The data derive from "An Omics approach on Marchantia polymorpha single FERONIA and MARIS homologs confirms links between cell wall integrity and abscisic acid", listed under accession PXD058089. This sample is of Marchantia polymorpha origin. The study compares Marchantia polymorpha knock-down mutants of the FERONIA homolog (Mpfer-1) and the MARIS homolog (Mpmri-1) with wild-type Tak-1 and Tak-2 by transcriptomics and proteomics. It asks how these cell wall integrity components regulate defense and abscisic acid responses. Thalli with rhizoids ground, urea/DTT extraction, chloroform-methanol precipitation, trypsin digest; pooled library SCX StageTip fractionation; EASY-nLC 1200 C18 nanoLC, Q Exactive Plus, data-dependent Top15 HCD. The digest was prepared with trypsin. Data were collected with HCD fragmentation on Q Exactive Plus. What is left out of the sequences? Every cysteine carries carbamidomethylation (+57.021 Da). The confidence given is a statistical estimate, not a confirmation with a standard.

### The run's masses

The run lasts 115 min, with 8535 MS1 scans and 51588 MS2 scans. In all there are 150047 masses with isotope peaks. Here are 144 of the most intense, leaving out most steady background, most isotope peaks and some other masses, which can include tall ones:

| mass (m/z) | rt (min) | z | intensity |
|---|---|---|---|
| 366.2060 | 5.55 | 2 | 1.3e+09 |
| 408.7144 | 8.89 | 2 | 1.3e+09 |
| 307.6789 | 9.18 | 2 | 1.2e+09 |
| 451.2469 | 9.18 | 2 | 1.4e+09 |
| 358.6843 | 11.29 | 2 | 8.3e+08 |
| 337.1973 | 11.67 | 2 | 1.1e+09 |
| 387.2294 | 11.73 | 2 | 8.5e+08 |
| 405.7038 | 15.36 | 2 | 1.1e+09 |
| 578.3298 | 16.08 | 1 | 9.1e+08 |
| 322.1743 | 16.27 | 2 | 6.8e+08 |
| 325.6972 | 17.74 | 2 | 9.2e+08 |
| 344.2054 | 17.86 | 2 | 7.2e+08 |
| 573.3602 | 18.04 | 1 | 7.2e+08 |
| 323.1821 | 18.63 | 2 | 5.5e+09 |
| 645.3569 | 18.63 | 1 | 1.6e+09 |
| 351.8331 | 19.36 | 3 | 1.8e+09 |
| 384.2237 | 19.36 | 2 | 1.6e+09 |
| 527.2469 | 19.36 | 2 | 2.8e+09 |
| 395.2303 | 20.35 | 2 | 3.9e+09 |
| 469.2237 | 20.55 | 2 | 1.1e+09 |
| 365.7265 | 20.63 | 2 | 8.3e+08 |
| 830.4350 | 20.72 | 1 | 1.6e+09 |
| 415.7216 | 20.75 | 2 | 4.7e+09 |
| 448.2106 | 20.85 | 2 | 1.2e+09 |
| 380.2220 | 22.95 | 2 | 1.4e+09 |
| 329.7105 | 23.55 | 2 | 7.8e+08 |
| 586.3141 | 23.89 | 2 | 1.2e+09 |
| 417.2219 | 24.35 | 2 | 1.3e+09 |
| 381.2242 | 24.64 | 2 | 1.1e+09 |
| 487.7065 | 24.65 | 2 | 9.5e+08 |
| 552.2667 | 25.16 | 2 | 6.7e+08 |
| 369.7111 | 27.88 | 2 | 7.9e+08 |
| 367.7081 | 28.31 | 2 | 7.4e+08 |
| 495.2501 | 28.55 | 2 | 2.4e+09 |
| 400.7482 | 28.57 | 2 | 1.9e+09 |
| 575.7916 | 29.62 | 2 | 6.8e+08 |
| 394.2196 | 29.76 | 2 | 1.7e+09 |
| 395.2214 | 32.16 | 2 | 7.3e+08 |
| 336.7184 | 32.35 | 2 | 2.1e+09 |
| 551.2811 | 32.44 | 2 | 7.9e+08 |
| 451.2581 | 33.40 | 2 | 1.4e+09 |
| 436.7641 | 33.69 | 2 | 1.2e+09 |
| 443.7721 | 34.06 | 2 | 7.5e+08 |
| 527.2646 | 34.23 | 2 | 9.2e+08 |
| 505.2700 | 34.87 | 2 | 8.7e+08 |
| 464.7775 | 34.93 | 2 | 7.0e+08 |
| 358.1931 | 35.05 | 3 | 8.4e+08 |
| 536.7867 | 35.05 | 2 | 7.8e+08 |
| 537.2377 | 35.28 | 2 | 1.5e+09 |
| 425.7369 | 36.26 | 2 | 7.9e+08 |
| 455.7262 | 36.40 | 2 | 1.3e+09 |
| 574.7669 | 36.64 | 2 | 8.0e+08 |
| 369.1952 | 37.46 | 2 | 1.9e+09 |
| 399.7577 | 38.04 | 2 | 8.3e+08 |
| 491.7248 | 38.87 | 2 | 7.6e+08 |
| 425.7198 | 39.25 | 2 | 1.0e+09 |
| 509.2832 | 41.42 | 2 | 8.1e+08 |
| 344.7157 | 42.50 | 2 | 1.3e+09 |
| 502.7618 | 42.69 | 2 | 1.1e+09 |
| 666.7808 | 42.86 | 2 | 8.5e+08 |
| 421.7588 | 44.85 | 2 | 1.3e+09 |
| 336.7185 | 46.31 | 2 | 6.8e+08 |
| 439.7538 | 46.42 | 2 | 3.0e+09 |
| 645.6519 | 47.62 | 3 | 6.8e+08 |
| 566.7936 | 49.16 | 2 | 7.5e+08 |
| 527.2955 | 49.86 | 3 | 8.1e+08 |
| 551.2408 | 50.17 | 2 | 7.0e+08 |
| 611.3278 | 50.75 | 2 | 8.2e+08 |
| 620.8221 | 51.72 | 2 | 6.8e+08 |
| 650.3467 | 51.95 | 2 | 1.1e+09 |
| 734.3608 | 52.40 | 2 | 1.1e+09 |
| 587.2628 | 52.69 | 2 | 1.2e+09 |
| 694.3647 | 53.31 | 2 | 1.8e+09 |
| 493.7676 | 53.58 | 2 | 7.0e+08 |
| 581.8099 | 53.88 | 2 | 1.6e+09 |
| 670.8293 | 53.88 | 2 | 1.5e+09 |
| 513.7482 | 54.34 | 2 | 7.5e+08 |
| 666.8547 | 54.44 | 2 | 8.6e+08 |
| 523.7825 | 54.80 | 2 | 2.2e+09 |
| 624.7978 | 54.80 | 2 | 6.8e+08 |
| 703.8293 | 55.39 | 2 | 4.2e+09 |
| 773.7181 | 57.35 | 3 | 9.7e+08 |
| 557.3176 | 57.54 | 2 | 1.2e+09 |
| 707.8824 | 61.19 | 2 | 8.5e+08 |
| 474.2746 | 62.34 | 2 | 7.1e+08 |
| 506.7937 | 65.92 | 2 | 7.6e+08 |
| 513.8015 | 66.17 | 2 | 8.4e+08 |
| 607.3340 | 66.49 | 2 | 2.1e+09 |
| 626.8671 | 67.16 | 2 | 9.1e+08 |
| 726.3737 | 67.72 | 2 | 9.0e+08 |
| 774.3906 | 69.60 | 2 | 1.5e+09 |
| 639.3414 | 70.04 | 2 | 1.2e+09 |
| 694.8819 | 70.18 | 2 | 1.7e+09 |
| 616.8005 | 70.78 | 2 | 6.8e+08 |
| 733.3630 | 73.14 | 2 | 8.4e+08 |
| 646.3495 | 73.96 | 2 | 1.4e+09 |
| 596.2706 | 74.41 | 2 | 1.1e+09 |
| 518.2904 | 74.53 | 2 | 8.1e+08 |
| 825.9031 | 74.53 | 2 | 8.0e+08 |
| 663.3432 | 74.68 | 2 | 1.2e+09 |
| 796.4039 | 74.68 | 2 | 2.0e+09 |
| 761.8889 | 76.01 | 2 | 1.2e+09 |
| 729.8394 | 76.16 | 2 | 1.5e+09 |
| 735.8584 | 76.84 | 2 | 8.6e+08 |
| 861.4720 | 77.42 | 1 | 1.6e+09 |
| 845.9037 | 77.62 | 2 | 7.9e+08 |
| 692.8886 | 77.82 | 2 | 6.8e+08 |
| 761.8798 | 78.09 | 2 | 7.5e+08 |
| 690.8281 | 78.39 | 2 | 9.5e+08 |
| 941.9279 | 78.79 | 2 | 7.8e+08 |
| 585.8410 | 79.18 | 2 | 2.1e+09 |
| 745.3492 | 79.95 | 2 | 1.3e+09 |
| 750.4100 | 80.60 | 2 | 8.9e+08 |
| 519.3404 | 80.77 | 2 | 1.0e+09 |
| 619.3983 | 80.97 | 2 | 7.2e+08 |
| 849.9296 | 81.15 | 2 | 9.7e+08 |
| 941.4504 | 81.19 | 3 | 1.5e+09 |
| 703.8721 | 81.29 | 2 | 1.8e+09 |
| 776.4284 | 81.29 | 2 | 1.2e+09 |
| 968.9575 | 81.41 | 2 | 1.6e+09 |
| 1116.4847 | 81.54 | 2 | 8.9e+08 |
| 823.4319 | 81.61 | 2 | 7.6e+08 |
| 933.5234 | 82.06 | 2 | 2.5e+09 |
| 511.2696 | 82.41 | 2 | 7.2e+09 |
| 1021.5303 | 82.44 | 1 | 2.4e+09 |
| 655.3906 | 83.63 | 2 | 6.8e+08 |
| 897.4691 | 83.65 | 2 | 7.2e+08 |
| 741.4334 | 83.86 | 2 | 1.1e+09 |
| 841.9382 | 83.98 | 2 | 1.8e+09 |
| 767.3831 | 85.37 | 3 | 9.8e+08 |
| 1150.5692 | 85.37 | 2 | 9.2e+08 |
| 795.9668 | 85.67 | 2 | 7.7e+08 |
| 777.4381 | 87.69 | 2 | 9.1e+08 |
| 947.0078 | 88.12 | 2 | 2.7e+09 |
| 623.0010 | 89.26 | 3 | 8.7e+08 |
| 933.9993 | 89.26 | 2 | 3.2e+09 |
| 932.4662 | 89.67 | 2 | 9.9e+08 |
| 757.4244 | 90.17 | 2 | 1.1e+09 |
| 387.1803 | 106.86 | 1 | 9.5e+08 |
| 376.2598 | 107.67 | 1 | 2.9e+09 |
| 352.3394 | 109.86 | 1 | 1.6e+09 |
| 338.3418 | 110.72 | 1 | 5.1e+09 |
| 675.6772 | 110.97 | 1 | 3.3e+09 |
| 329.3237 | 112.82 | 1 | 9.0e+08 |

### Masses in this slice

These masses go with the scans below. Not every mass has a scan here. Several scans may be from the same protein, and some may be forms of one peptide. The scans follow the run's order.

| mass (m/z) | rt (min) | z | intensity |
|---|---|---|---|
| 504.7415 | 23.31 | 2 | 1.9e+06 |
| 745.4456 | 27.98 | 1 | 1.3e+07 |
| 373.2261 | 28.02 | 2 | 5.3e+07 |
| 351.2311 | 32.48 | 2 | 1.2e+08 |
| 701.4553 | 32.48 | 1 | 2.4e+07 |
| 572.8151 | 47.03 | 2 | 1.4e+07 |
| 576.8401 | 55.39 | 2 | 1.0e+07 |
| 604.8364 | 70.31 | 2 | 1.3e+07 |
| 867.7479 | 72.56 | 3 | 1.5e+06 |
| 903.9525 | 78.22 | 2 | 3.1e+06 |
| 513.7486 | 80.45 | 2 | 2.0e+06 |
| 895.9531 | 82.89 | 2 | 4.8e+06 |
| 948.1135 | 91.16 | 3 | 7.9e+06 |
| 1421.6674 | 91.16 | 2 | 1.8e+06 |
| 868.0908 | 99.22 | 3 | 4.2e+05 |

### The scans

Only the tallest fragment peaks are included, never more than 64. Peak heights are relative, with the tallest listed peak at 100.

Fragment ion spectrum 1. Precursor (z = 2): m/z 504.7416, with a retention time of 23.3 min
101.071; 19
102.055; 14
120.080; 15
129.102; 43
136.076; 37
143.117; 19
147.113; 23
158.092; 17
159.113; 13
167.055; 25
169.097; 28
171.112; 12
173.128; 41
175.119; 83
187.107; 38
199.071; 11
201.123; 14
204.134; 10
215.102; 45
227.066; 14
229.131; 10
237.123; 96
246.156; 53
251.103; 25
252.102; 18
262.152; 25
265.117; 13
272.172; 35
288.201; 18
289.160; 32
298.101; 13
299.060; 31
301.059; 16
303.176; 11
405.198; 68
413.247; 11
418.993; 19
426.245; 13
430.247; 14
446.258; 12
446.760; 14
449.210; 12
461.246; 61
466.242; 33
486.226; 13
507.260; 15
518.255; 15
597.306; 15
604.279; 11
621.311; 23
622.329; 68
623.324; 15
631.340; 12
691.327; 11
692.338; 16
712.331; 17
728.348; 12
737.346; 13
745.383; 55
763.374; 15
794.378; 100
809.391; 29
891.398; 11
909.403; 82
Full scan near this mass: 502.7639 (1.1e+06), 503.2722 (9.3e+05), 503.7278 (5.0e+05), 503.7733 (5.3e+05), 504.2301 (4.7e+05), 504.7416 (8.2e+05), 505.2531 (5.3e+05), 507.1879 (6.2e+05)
Peak annotations: y1 +R (175.119), y2 +Q (303.176), y3 +Y (466.242), y5 +GV (622.329), y7 +GD (794.378), y8 +D (909.403), b2 +VD (215.102), y1-NH3 (158.092), y3-NH3 (449.210), y8-H2O (891.398), a2 (187.107), Imm-Q (101.071), Imm-Y (136.076)
Potential peptides:
#1 VDGDGVYQR - very high
Source protein: Pantothenate kinase 2 (Mp_3g24740, A0AAF6B4G1)

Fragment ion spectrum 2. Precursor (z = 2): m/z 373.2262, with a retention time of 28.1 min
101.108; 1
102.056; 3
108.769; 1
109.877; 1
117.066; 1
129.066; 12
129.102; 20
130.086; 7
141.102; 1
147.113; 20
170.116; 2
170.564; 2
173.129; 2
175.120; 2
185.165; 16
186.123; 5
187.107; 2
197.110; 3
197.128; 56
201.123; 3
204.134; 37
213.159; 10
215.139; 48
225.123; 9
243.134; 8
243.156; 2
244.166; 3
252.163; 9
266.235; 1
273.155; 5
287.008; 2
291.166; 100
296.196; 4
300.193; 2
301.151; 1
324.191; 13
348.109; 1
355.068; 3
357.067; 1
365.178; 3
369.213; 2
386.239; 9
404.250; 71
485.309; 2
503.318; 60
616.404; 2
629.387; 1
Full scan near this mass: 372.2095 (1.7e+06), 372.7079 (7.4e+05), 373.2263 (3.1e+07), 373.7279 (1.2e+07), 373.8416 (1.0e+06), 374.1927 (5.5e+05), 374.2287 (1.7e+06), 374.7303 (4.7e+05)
Peak annotations: y1 +K (147.113), y2 +G (204.134), y3 +S (291.166), y4 +L (404.250), y5 +V (503.318), y5++ (252.163), y6 +I (616.404), b2 +EI (243.134), y1-H2O (129.102), y1-NH3 (130.086), y2-H2O (186.123), y2-NH3 (187.107), y3-H2O (273.155), y4-H2O (386.239), y5-H2O (485.309), y5-H2O++ (243.156), y6-NH3++ (300.193), b2-H2O (225.123), b3-H2O (324.191), a1 (102.056), a2 (215.139), internal LS-CO (173.129), internal IV-CO (185.165), internal LS (201.123), internal IV (213.159), Imm-K (101.108)
Potential peptides:
#1 EIVLSGK - very high
Source protein: Leucine-rich repeat-containing N-terminal plant-type domain-containing protein (AXG93_4476s1000, A0A176W419)

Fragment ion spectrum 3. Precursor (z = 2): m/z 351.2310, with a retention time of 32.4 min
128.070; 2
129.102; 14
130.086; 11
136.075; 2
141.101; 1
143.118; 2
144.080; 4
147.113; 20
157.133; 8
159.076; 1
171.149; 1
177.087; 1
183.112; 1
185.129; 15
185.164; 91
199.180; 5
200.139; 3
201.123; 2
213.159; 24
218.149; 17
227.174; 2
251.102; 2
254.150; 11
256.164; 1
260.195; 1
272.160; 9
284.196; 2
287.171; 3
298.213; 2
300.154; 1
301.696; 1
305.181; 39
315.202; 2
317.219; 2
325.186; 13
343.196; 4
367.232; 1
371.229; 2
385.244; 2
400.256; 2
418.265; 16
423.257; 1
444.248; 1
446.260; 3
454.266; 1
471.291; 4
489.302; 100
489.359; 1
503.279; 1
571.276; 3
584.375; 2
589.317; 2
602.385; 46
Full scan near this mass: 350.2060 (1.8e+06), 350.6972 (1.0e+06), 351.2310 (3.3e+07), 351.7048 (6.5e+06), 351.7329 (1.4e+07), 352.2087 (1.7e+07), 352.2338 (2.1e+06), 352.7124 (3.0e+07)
Peak annotations: y1 +K (147.113), y3 +IG (317.219), y4 +T (418.265), y5 +A (489.302), y6 +I (602.385), y6++ (301.696), b2 +VI (213.159), b3 +A (284.196), b4 +T (385.244), y1-H2O (129.102), y1-NH3 (130.086), y4-H2O (400.256), y4-NH3++ (201.123), y5-H2O (471.291), y6-H2O (584.375), b4-H2O (367.232), a2 (185.164), internal IA-CO (157.133), internal IA (185.129), internal TIG-H2O (254.150), internal TIG (272.160), internal ATIG (343.196)
Potential peptides:
#1 VIATIGK - very high
Source protein: Phosphate transporter (AXG93_138s1020, A0A176VNG2)

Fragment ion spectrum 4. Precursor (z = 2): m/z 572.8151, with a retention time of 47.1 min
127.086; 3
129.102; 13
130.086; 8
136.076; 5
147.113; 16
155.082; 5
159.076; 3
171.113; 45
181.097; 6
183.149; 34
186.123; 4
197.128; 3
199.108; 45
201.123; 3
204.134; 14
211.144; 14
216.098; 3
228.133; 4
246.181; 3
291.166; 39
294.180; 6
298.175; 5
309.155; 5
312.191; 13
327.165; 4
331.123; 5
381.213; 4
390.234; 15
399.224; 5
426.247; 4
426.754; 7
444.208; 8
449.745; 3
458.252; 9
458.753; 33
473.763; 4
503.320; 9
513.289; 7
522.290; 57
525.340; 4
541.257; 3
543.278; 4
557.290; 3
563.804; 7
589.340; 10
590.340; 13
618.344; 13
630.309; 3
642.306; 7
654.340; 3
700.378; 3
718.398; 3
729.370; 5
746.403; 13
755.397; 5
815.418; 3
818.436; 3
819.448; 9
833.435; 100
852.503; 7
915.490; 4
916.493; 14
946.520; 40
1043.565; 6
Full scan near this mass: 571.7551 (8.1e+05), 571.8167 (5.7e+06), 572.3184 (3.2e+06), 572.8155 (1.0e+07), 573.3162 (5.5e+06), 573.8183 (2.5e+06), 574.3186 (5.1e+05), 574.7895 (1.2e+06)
Peak annotations: y1 +K (147.113), y2 +G (204.134), y3 +S (291.166), y4 +V (390.234), y5 +I (503.320), y6 +D (618.344), y7 +Q (746.403), y8 +S (833.435), y9 +I (946.520), y9++ (473.763), y10 +P (1043.565), y10++ (522.290), b2 +TP (199.108), b3 +I (312.191), b4 +S (399.224), b6 +QD (642.306), b7 +I (755.397), y1-H2O (129.102), y1-NH3 (130.086), y2-H2O (186.123), y7-NH3 (729.370), y8-H2O (815.418), y10-H2O++ (513.289), b2-H2O (181.097), b3-H2O (294.180), b4-H2O (381.213), a2 (171.113), precursor-H2O++ (563.804), internal PI-CO (183.149), internal IS (201.123), internal PI (211.144), internal SQ (216.098), internal PIS (298.175), internal SQD (331.123), internal ISQD (444.208), internal PISQD (541.257)
Potential peptides:
#1 TPISQDIVSGK - very high
Source protein: Catalase (AXG93_1162s1230, A0A176WQ60)

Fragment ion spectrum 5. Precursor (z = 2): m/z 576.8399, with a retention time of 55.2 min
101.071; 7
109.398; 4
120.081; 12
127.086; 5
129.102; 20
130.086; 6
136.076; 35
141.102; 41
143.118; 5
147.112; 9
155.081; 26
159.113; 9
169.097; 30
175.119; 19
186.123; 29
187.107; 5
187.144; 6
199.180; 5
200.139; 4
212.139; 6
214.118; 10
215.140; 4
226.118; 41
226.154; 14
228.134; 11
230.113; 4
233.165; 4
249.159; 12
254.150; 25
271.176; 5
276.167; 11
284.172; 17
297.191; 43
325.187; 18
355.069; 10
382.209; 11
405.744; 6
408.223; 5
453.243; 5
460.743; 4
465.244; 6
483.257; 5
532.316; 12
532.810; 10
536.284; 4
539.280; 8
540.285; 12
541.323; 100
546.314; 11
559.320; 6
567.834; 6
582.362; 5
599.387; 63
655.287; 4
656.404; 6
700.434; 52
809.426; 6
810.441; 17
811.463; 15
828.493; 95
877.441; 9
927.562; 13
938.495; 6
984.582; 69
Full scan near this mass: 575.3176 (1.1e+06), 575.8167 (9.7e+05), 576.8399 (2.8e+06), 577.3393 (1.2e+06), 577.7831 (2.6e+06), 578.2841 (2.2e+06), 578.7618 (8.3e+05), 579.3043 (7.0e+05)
Peak annotations: y1 +R (175.119), y2 +T (276.167), y5 +PLI (599.387), y6 +T (700.434), y7 +Q (828.493), y8 +V (927.562), y9 +G (984.582), y10++ +P (541.323), b2 +AP (169.097), b3 +G (226.118), b4 +V (325.187), b5 +Q (453.243), y5-NH3 (582.362), y7-NH3 (811.463), y7-H2O++ (405.744), y10-H2O++ (532.316), y10-NH3++ (532.810), b6-H2O (536.284), a2 (141.102), a4 (297.191), precursor-H2O++ (567.834), internal PG-CO (127.086), internal PG (155.081), internal IT-CO (187.144), internal VQ-CO (200.139), internal IT (215.140), internal VQ (228.134), internal QT (230.113), internal PGV (254.150), internal PGVQ (382.209), internal PGVQT (483.257), Imm-Q (101.071)
Potential peptides:
#1 APGVQTPLITR - very high
Source protein: Catalase (AXG93_1162s1230, A0A176WQ60)

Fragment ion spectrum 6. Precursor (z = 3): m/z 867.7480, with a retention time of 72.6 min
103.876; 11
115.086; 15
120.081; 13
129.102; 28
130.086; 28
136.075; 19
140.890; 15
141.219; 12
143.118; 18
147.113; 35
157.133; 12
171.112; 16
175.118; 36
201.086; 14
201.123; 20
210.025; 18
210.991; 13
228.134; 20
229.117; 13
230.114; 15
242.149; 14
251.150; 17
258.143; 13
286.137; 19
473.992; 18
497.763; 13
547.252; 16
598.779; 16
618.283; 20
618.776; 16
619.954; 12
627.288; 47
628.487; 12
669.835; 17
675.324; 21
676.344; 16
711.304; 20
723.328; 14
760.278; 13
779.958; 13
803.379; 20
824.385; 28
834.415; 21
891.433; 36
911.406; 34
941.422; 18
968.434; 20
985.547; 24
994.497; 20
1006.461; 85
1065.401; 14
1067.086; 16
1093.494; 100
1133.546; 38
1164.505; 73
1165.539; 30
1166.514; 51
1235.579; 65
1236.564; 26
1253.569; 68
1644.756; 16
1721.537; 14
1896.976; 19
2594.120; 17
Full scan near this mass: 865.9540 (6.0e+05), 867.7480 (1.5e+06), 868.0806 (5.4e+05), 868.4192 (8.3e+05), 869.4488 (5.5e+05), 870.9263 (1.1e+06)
Peak annotations: y1 +K (147.113), y6 (676.344), y8 +SA (834.415), y9 +G (891.433), y10 +N[Deamidated] (1006.461), y11 +S (1093.494), y11++ (547.252), y13 +AA (1235.579), y13++ (618.283), b2 +LH (251.150), b7 (711.304), b8 +L (824.385), b9 +S (911.406), b10 +G (968.434), b12++ +LD (598.779), b13 +G (1253.569), b13++ (627.288), y1-H2O (129.102), y1-NH3 (130.086), y4-NH3++ (201.123), b13-NH3 (1236.564), b13-NH3++ (618.776), b14-NH3++ (675.324), internal GL-CO (143.118), internal GL (171.112), internal AE (201.086), internal DL (229.117), internal AAS (230.114), internal GLA (242.149), internal LSG (258.143), internal GDL (286.137)
Potential peptides:
#1 LHSNSGDLSGLDGLAASN[Deamidated]GSAEEATVK - very high
Source protein: Pantothenate kinase 2 (Mp_3g24740, A0AAF6B4G1)

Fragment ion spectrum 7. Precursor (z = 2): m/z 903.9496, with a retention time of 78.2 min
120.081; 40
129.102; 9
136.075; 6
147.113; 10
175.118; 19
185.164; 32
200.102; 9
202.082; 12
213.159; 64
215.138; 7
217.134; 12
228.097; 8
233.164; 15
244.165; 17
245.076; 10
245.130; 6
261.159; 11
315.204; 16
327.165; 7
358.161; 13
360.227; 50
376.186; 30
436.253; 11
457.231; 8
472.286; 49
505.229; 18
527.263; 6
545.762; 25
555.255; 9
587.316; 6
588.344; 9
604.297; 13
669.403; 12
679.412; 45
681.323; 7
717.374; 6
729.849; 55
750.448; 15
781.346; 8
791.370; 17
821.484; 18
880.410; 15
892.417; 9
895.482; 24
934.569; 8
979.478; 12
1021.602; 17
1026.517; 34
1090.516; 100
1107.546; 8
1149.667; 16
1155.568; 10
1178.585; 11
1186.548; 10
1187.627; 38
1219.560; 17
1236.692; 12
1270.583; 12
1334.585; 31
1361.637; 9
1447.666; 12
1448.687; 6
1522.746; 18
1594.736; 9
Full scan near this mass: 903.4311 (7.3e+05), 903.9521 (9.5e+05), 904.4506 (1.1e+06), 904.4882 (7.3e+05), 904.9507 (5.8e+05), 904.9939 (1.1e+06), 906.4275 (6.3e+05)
Peak annotations: y1 +R (175.118), y4 +PVT (472.286), y5 +D (587.316), y7 +GM[Oxidation] (791.370), y8 +T (892.417), y10 +PT (1090.516), y10++ (545.762), y11 +E (1219.560), y12 +D (1334.585), y13 +L (1447.666), y14 +F (1594.736), b2 +IV (213.159), b3 +F (360.227), b6 +LDE (717.374), y10-CH4SO (1026.517), y11-CH4SO (1155.568), y12-CH4SO (1270.583), a2 (185.164), internal FL-CO (233.164), internal DE (245.076), internal FL (261.159), internal LDE (358.161), internal FLD (376.186), internal FLDE (505.229), Imm-F (120.081)
Potential peptides:
#1 IVFLDEPTTGM[Oxidation]DPVTR - very high
Source protein: ABC transporter domain-containing protein (AXG93_2376s1070, A0A176VC15)
Looks chimeric with: QAAGPFSGASLAAPPVAAPK, 2+, precursor 904.49. Ions: y1 (147.113), b2 (200.102), y2 (244.165), y3 (315.204), y7 (679.412), y8 (750.448), y9 (821.484), y10 (934.569), y11 (1021.602), y13 (1149.667), y14 (1236.692)

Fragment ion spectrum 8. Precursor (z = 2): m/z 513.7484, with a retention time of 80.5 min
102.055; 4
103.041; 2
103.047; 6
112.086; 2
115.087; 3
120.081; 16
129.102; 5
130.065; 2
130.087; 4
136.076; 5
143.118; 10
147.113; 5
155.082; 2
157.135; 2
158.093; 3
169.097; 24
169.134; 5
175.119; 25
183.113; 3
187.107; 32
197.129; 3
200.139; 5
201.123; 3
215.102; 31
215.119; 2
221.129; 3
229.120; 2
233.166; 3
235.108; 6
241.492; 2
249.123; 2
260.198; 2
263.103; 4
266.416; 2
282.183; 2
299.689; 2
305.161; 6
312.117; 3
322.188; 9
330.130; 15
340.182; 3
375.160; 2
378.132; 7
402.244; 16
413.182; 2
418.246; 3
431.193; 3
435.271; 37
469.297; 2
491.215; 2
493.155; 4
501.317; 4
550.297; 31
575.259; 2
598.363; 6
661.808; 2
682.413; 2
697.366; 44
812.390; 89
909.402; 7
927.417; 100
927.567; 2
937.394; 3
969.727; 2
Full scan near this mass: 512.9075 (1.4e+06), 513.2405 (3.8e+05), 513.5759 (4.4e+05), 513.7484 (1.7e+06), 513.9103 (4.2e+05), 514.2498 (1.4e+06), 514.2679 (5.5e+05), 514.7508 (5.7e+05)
Peak annotations: y1 +R (175.119), y2 +F (322.188), y3 +L (435.271), y4 +D (550.297), y5 +F (697.366), y6 +D (812.390), y7 +D (927.417), b2 +VD (215.102), b3 +D (330.130), y1-NH3 (158.093), y2-NH3 (305.161), y3-NH3 (418.246), y5-H2O++ (340.182), y7-H2O (909.402), b3-H2O (312.117), a2 (187.107), internal DL-CO (201.123), internal DL (229.120), internal DF-CO (235.108), internal DF (263.103), internal DFDL (491.215), internal DDFD (493.155), Imm-R-NH3 (112.086), Imm-F (120.081)
Potential peptides:
#1 VDDFDLFR - very high
Source protein: Pantothenate kinase 2 (Mp_3g24740, A0AAF6B4G1)

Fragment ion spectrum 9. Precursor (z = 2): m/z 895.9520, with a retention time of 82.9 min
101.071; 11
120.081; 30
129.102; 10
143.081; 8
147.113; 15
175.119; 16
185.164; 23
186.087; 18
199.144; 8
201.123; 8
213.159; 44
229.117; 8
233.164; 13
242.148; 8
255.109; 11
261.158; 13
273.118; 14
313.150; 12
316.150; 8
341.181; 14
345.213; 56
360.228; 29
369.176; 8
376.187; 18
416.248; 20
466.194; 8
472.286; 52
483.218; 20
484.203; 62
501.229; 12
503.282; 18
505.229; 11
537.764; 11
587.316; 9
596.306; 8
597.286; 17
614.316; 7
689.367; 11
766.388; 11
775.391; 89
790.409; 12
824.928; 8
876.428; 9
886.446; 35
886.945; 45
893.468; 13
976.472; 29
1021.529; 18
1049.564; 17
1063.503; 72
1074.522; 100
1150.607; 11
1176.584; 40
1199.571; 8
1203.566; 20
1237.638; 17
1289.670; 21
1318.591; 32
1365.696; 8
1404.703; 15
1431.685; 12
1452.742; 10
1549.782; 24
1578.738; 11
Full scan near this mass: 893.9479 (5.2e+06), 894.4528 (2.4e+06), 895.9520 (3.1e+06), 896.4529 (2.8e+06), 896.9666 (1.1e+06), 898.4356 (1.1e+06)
Relative to scan 7, this peptide measures about 16.00 Da lighter. The peaks in common include scan 7's b2, b3, y1, y4 and y5. Moved by the same mass, divided by the ion's charge: scan 7's y8 to 876.428, y10 to 1074.522, y10++ to 537.764, y11 to 1203.566, y12 to 1318.591.
Peak annotations: y1 +R (175.119), y4 +PVT (472.286), y5 +D (587.316), y8 +TGM (876.428), y10 +PT (1074.522), y10++ (537.764), y11 +E (1203.566), y12 +D (1318.591), y13 +L (1431.685), y14 +F (1578.738), b2 +IV (213.159), b3 +F (360.228), a2 (185.164), precursor-H2O++ (886.945), internal FLD (376.187), internal FLDE (505.229), Imm-F (120.081)
Potential peptides:
#1 IVFLDEPTTGMDPVTR - very high
Source protein: ABC transporter domain-containing protein (AXG93_2376s1070, A0A176VC15)
Looks chimeric with: QGSLDLLSGETWSAPTK, 2+, precursor 895.45. Ions: y1 (147.113), b2 (186.087), b3 (273.118), y3 (345.213), y4 (416.248), b5 (501.229), y5 (503.282), b6 (614.316), y7 (790.409), y9 (976.472), y10 (1063.503), y11 (1176.584), y12 (1289.670), y13 (1404.703)

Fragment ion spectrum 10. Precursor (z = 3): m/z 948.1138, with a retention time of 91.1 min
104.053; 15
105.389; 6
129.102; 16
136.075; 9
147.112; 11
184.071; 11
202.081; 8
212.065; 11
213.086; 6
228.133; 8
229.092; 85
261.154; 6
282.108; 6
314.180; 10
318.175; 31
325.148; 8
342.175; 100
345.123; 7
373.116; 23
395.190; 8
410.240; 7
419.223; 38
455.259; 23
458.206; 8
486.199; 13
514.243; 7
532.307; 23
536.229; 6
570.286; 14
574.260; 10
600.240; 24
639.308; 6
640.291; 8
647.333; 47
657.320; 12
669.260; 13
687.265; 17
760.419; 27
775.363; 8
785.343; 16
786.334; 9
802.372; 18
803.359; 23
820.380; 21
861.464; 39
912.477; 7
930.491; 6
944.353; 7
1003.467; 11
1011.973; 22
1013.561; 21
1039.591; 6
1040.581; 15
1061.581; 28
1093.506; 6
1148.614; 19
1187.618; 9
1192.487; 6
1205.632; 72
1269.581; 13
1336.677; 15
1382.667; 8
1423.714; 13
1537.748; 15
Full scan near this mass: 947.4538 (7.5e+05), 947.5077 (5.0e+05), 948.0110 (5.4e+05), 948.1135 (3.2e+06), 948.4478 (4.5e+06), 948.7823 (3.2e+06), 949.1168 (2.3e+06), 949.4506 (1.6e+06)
Peak annotations: y1 +K (147.112), y2 +N (261.154), y3 +G (318.175), y4 +T (419.223), y5 +L (532.307), y6 +D (647.333), y7 +I (760.419), y8 +T (861.464), y10 +LS (1061.581), y11 +S (1148.614), y12 +G (1205.632), y13 +M (1336.677), y14 +S (1423.714), y15 +N (1537.748), y19++ (1011.973), y20++ +Y (1093.506), b2 +NN (229.092), b3 +L (342.175), b4 +L (455.259), b5 +D (570.286), b6 +S (657.320), b7 +Y (820.380), b10 +PDC (1192.487), y1-H2O (129.102), y9-H2O (930.491), y12-H2O (1187.618), y19-NH3++ (1003.467), b2-NH3 (212.065), b3-NH3 (325.148), b6-H2O (639.308), b6-NH3 (640.291), b7-H2O (802.372), b7-NH3 (803.359), a3 (314.180), internal NS-H2O (184.071), internal NS (202.081), internal PD (213.086), internal NL (228.133), internal PDC (373.116), internal PDCI (486.199), internal PDCIN (600.240), Imm-M (104.053), Imm-Y (136.075)
Potential peptides:
#1 NNLLDSYPDCINSMGSLSTIDLTGNK - very high
Source protein: Leucine-rich repeat-containing N-terminal plant-type domain-containing protein (AXG93_4476s1000, A0A176W419)

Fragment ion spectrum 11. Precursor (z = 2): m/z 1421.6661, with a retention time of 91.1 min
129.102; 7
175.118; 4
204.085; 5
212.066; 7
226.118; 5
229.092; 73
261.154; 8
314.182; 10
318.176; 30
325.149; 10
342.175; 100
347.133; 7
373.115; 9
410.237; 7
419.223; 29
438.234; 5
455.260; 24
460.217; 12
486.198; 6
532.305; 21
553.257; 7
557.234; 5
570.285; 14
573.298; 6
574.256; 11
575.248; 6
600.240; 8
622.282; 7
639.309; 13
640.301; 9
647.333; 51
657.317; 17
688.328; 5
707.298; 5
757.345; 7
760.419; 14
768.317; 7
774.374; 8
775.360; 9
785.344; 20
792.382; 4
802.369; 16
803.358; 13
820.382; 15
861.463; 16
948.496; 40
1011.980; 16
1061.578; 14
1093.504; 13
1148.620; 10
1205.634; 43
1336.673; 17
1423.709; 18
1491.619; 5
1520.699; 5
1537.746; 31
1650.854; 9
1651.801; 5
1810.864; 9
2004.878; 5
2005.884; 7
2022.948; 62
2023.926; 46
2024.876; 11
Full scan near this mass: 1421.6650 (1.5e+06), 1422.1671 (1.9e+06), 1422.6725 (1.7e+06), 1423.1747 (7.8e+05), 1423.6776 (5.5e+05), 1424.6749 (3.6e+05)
Same neutral mass as scan 10, at another charge and at about the same time. Recurring here: that scan's y10, y11, y12, y13, y14, y15, y19++ and y20++.
Peak annotations: y2 +NK (261.154), y3 +G (318.176), y4 +T (419.223), y5 +L (532.305), y6 +D (647.333), y7 +I (760.419), y8 +T (861.463), y9 +S (948.496), y10 +L (1061.578), y11 +S (1148.620), y12 +G (1205.634), y13 +M (1336.673), y14 +S (1423.709), y15 +N (1537.746), y17 +CI (1810.864), y19 +PD (2022.948), y19++ (1011.980), y20++ +Y (1093.504), b2 +NN (229.092), b3 +L (342.175), b4 +L (455.260), b5 +D (570.285), b6 +S (657.317), b7 +Y (820.382), y1-H2O (129.102), b2-NH3 (212.066), b3-NH3 (325.149), b4-NH3 (438.234), b5-NH3 (553.257), b6-H2O (639.309), b7-H2O (802.369), b7-NH3 (803.358), a3 (314.182), a7 (792.382), internal PDC (373.115), internal PDCI (486.198), internal PDCIN (600.240)
Potential peptides:
#1 NNLLDSYPDCINSMGSLSTIDLTGNK - very high
Source protein: Leucine-rich repeat-containing N-terminal plant-type domain-containing protein (AXG93_4476s1000, A0A176W419)

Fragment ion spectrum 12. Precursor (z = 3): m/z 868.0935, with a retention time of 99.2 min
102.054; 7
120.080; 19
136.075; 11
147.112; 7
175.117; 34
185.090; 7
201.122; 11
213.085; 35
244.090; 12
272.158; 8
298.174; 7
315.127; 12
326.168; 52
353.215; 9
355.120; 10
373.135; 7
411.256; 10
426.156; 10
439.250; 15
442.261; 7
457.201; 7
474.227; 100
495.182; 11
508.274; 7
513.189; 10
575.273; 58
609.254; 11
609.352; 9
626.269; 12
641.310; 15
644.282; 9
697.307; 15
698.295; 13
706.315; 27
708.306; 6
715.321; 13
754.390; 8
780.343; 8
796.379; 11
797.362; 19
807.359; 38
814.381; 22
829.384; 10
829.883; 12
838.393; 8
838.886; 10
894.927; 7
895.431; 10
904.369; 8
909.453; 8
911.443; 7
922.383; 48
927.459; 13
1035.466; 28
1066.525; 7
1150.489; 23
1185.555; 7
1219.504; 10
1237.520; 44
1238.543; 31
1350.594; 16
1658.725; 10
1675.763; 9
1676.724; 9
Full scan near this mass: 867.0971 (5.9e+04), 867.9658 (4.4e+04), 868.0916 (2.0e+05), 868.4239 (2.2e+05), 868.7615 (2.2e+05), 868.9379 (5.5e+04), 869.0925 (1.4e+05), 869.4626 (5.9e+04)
Peak annotations: y1 +R (175.117), y4 +PSD (474.227), y5 +T (575.273), y6 +M (706.315), y7 +T (807.359), y8 +D (922.383), y9 +L (1035.466), y10 +D (1150.489), y11 +S (1237.520), y12 +L (1350.594), y15 +PDL (1675.763), y15++ (838.393), y16++ +L (894.927), b2 +EN (244.090), b3 +E (373.135), b6 +ASL (644.282), b7 +A (715.321), b8 +V (814.381), b9 +L (927.459), y4-NH3 (457.201), y8-H2O (904.369), y11-H2O (1219.504), y15-NH3 (1658.725), y15-H2O++ (829.384), y15-NH3++ (829.883), b3-H2O (355.120), b4-H2O (426.156), b5-H2O (513.189), b6-H2O (626.269), b7-H2O (697.307), b7-NH3 (698.295), b8-H2O (796.379), b8-NH3 (797.362), b9-H2O (909.453), a1 (102.054), internal PS (185.090), internal SL (201.122), internal PD (213.085), internal ASL (272.158), internal NEA (315.127), internal LPD (326.168), internal LPDL (439.250), internal PDLLSD (641.310), y16++ isotope (895.431)
Potential peptides:
#1 ENEASLAVLPDLLSDLDTMTPSDR - very high
Source protein: Pantothenate kinase 2 (Mp_3g24740, A0AAF6B4G1)

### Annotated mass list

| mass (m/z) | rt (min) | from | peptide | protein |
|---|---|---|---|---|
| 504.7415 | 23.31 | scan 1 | VDGDGVYQR | Pantothenate kinase 2 (A0AAF6B4G1) |
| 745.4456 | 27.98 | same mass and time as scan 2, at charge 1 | EIVLSGK | Leucine-rich repeat-containing N-terminal plant-type domain-containing protein (A0A176W419) |
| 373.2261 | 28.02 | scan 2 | EIVLSGK | Leucine-rich repeat-containing N-terminal plant-type domain-containing protein (A0A176W419) |
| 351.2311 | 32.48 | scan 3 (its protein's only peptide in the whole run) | VIATIGK | Phosphate transporter (A0A176VNG2) (rests on one peptide) |
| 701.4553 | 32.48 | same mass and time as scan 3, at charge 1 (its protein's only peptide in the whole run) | VIATIGK | Phosphate transporter (A0A176VNG2) (rests on one peptide) |
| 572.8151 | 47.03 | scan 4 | TPISQDIVSGK | Catalase (A0A176WQ60) |
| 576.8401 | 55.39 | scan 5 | APGVQTPLITR | Catalase (A0A176WQ60) |
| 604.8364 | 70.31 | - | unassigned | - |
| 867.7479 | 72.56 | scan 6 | LHSNSGDLSGLDGLAASN[Deamidated]GSAEEATVK | Pantothenate kinase 2 (A0AAF6B4G1) |
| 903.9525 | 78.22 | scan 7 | IVFLDEPTTGM[Oxidation]DPVTR | ABC transporter domain-containing protein (A0A176VC15) |
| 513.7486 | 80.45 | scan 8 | VDDFDLFR | Pantothenate kinase 2 (A0AAF6B4G1) |
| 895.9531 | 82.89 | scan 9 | IVFLDEPTTGMDPVTR | ABC transporter domain-containing protein (A0A176VC15) |
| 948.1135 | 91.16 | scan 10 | NNLLDSYPDCINSMGSLSTIDLTGNK | Leucine-rich repeat-containing N-terminal plant-type domain-containing protein (A0A176W419) |
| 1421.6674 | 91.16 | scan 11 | NNLLDSYPDCINSMGSLSTIDLTGNK | Leucine-rich repeat-containing N-terminal plant-type domain-containing protein (A0A176W419) |
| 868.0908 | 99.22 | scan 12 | ENEASLAVLPDLLSDLDTMTPSDR | Pantothenate kinase 2 (A0AAF6B4G1) |

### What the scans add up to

- Scans 1, 6, 8 and 12: 4 peptides of Pantothenate kinase 2 (Mp_3g24740, A0AAF6B4G1). These scans cover residues 142-168, 248-256, 626-649 and 696-703 of its 904 residues.
- Scans 2, 10 and 11: 2 peptides of Leucine-rich repeat-containing N-terminal plant-type domain-containing protein (AXG93_4476s1000, A0A176W419). These scans cover residues 187-193 and 305-330 of its 338 residues.
- Scans 4 and 5: 2 peptides of Catalase (AXG93_1162s1230, A0A176WQ60). These scans cover residues 125-135 and 439-449 of its 528 residues.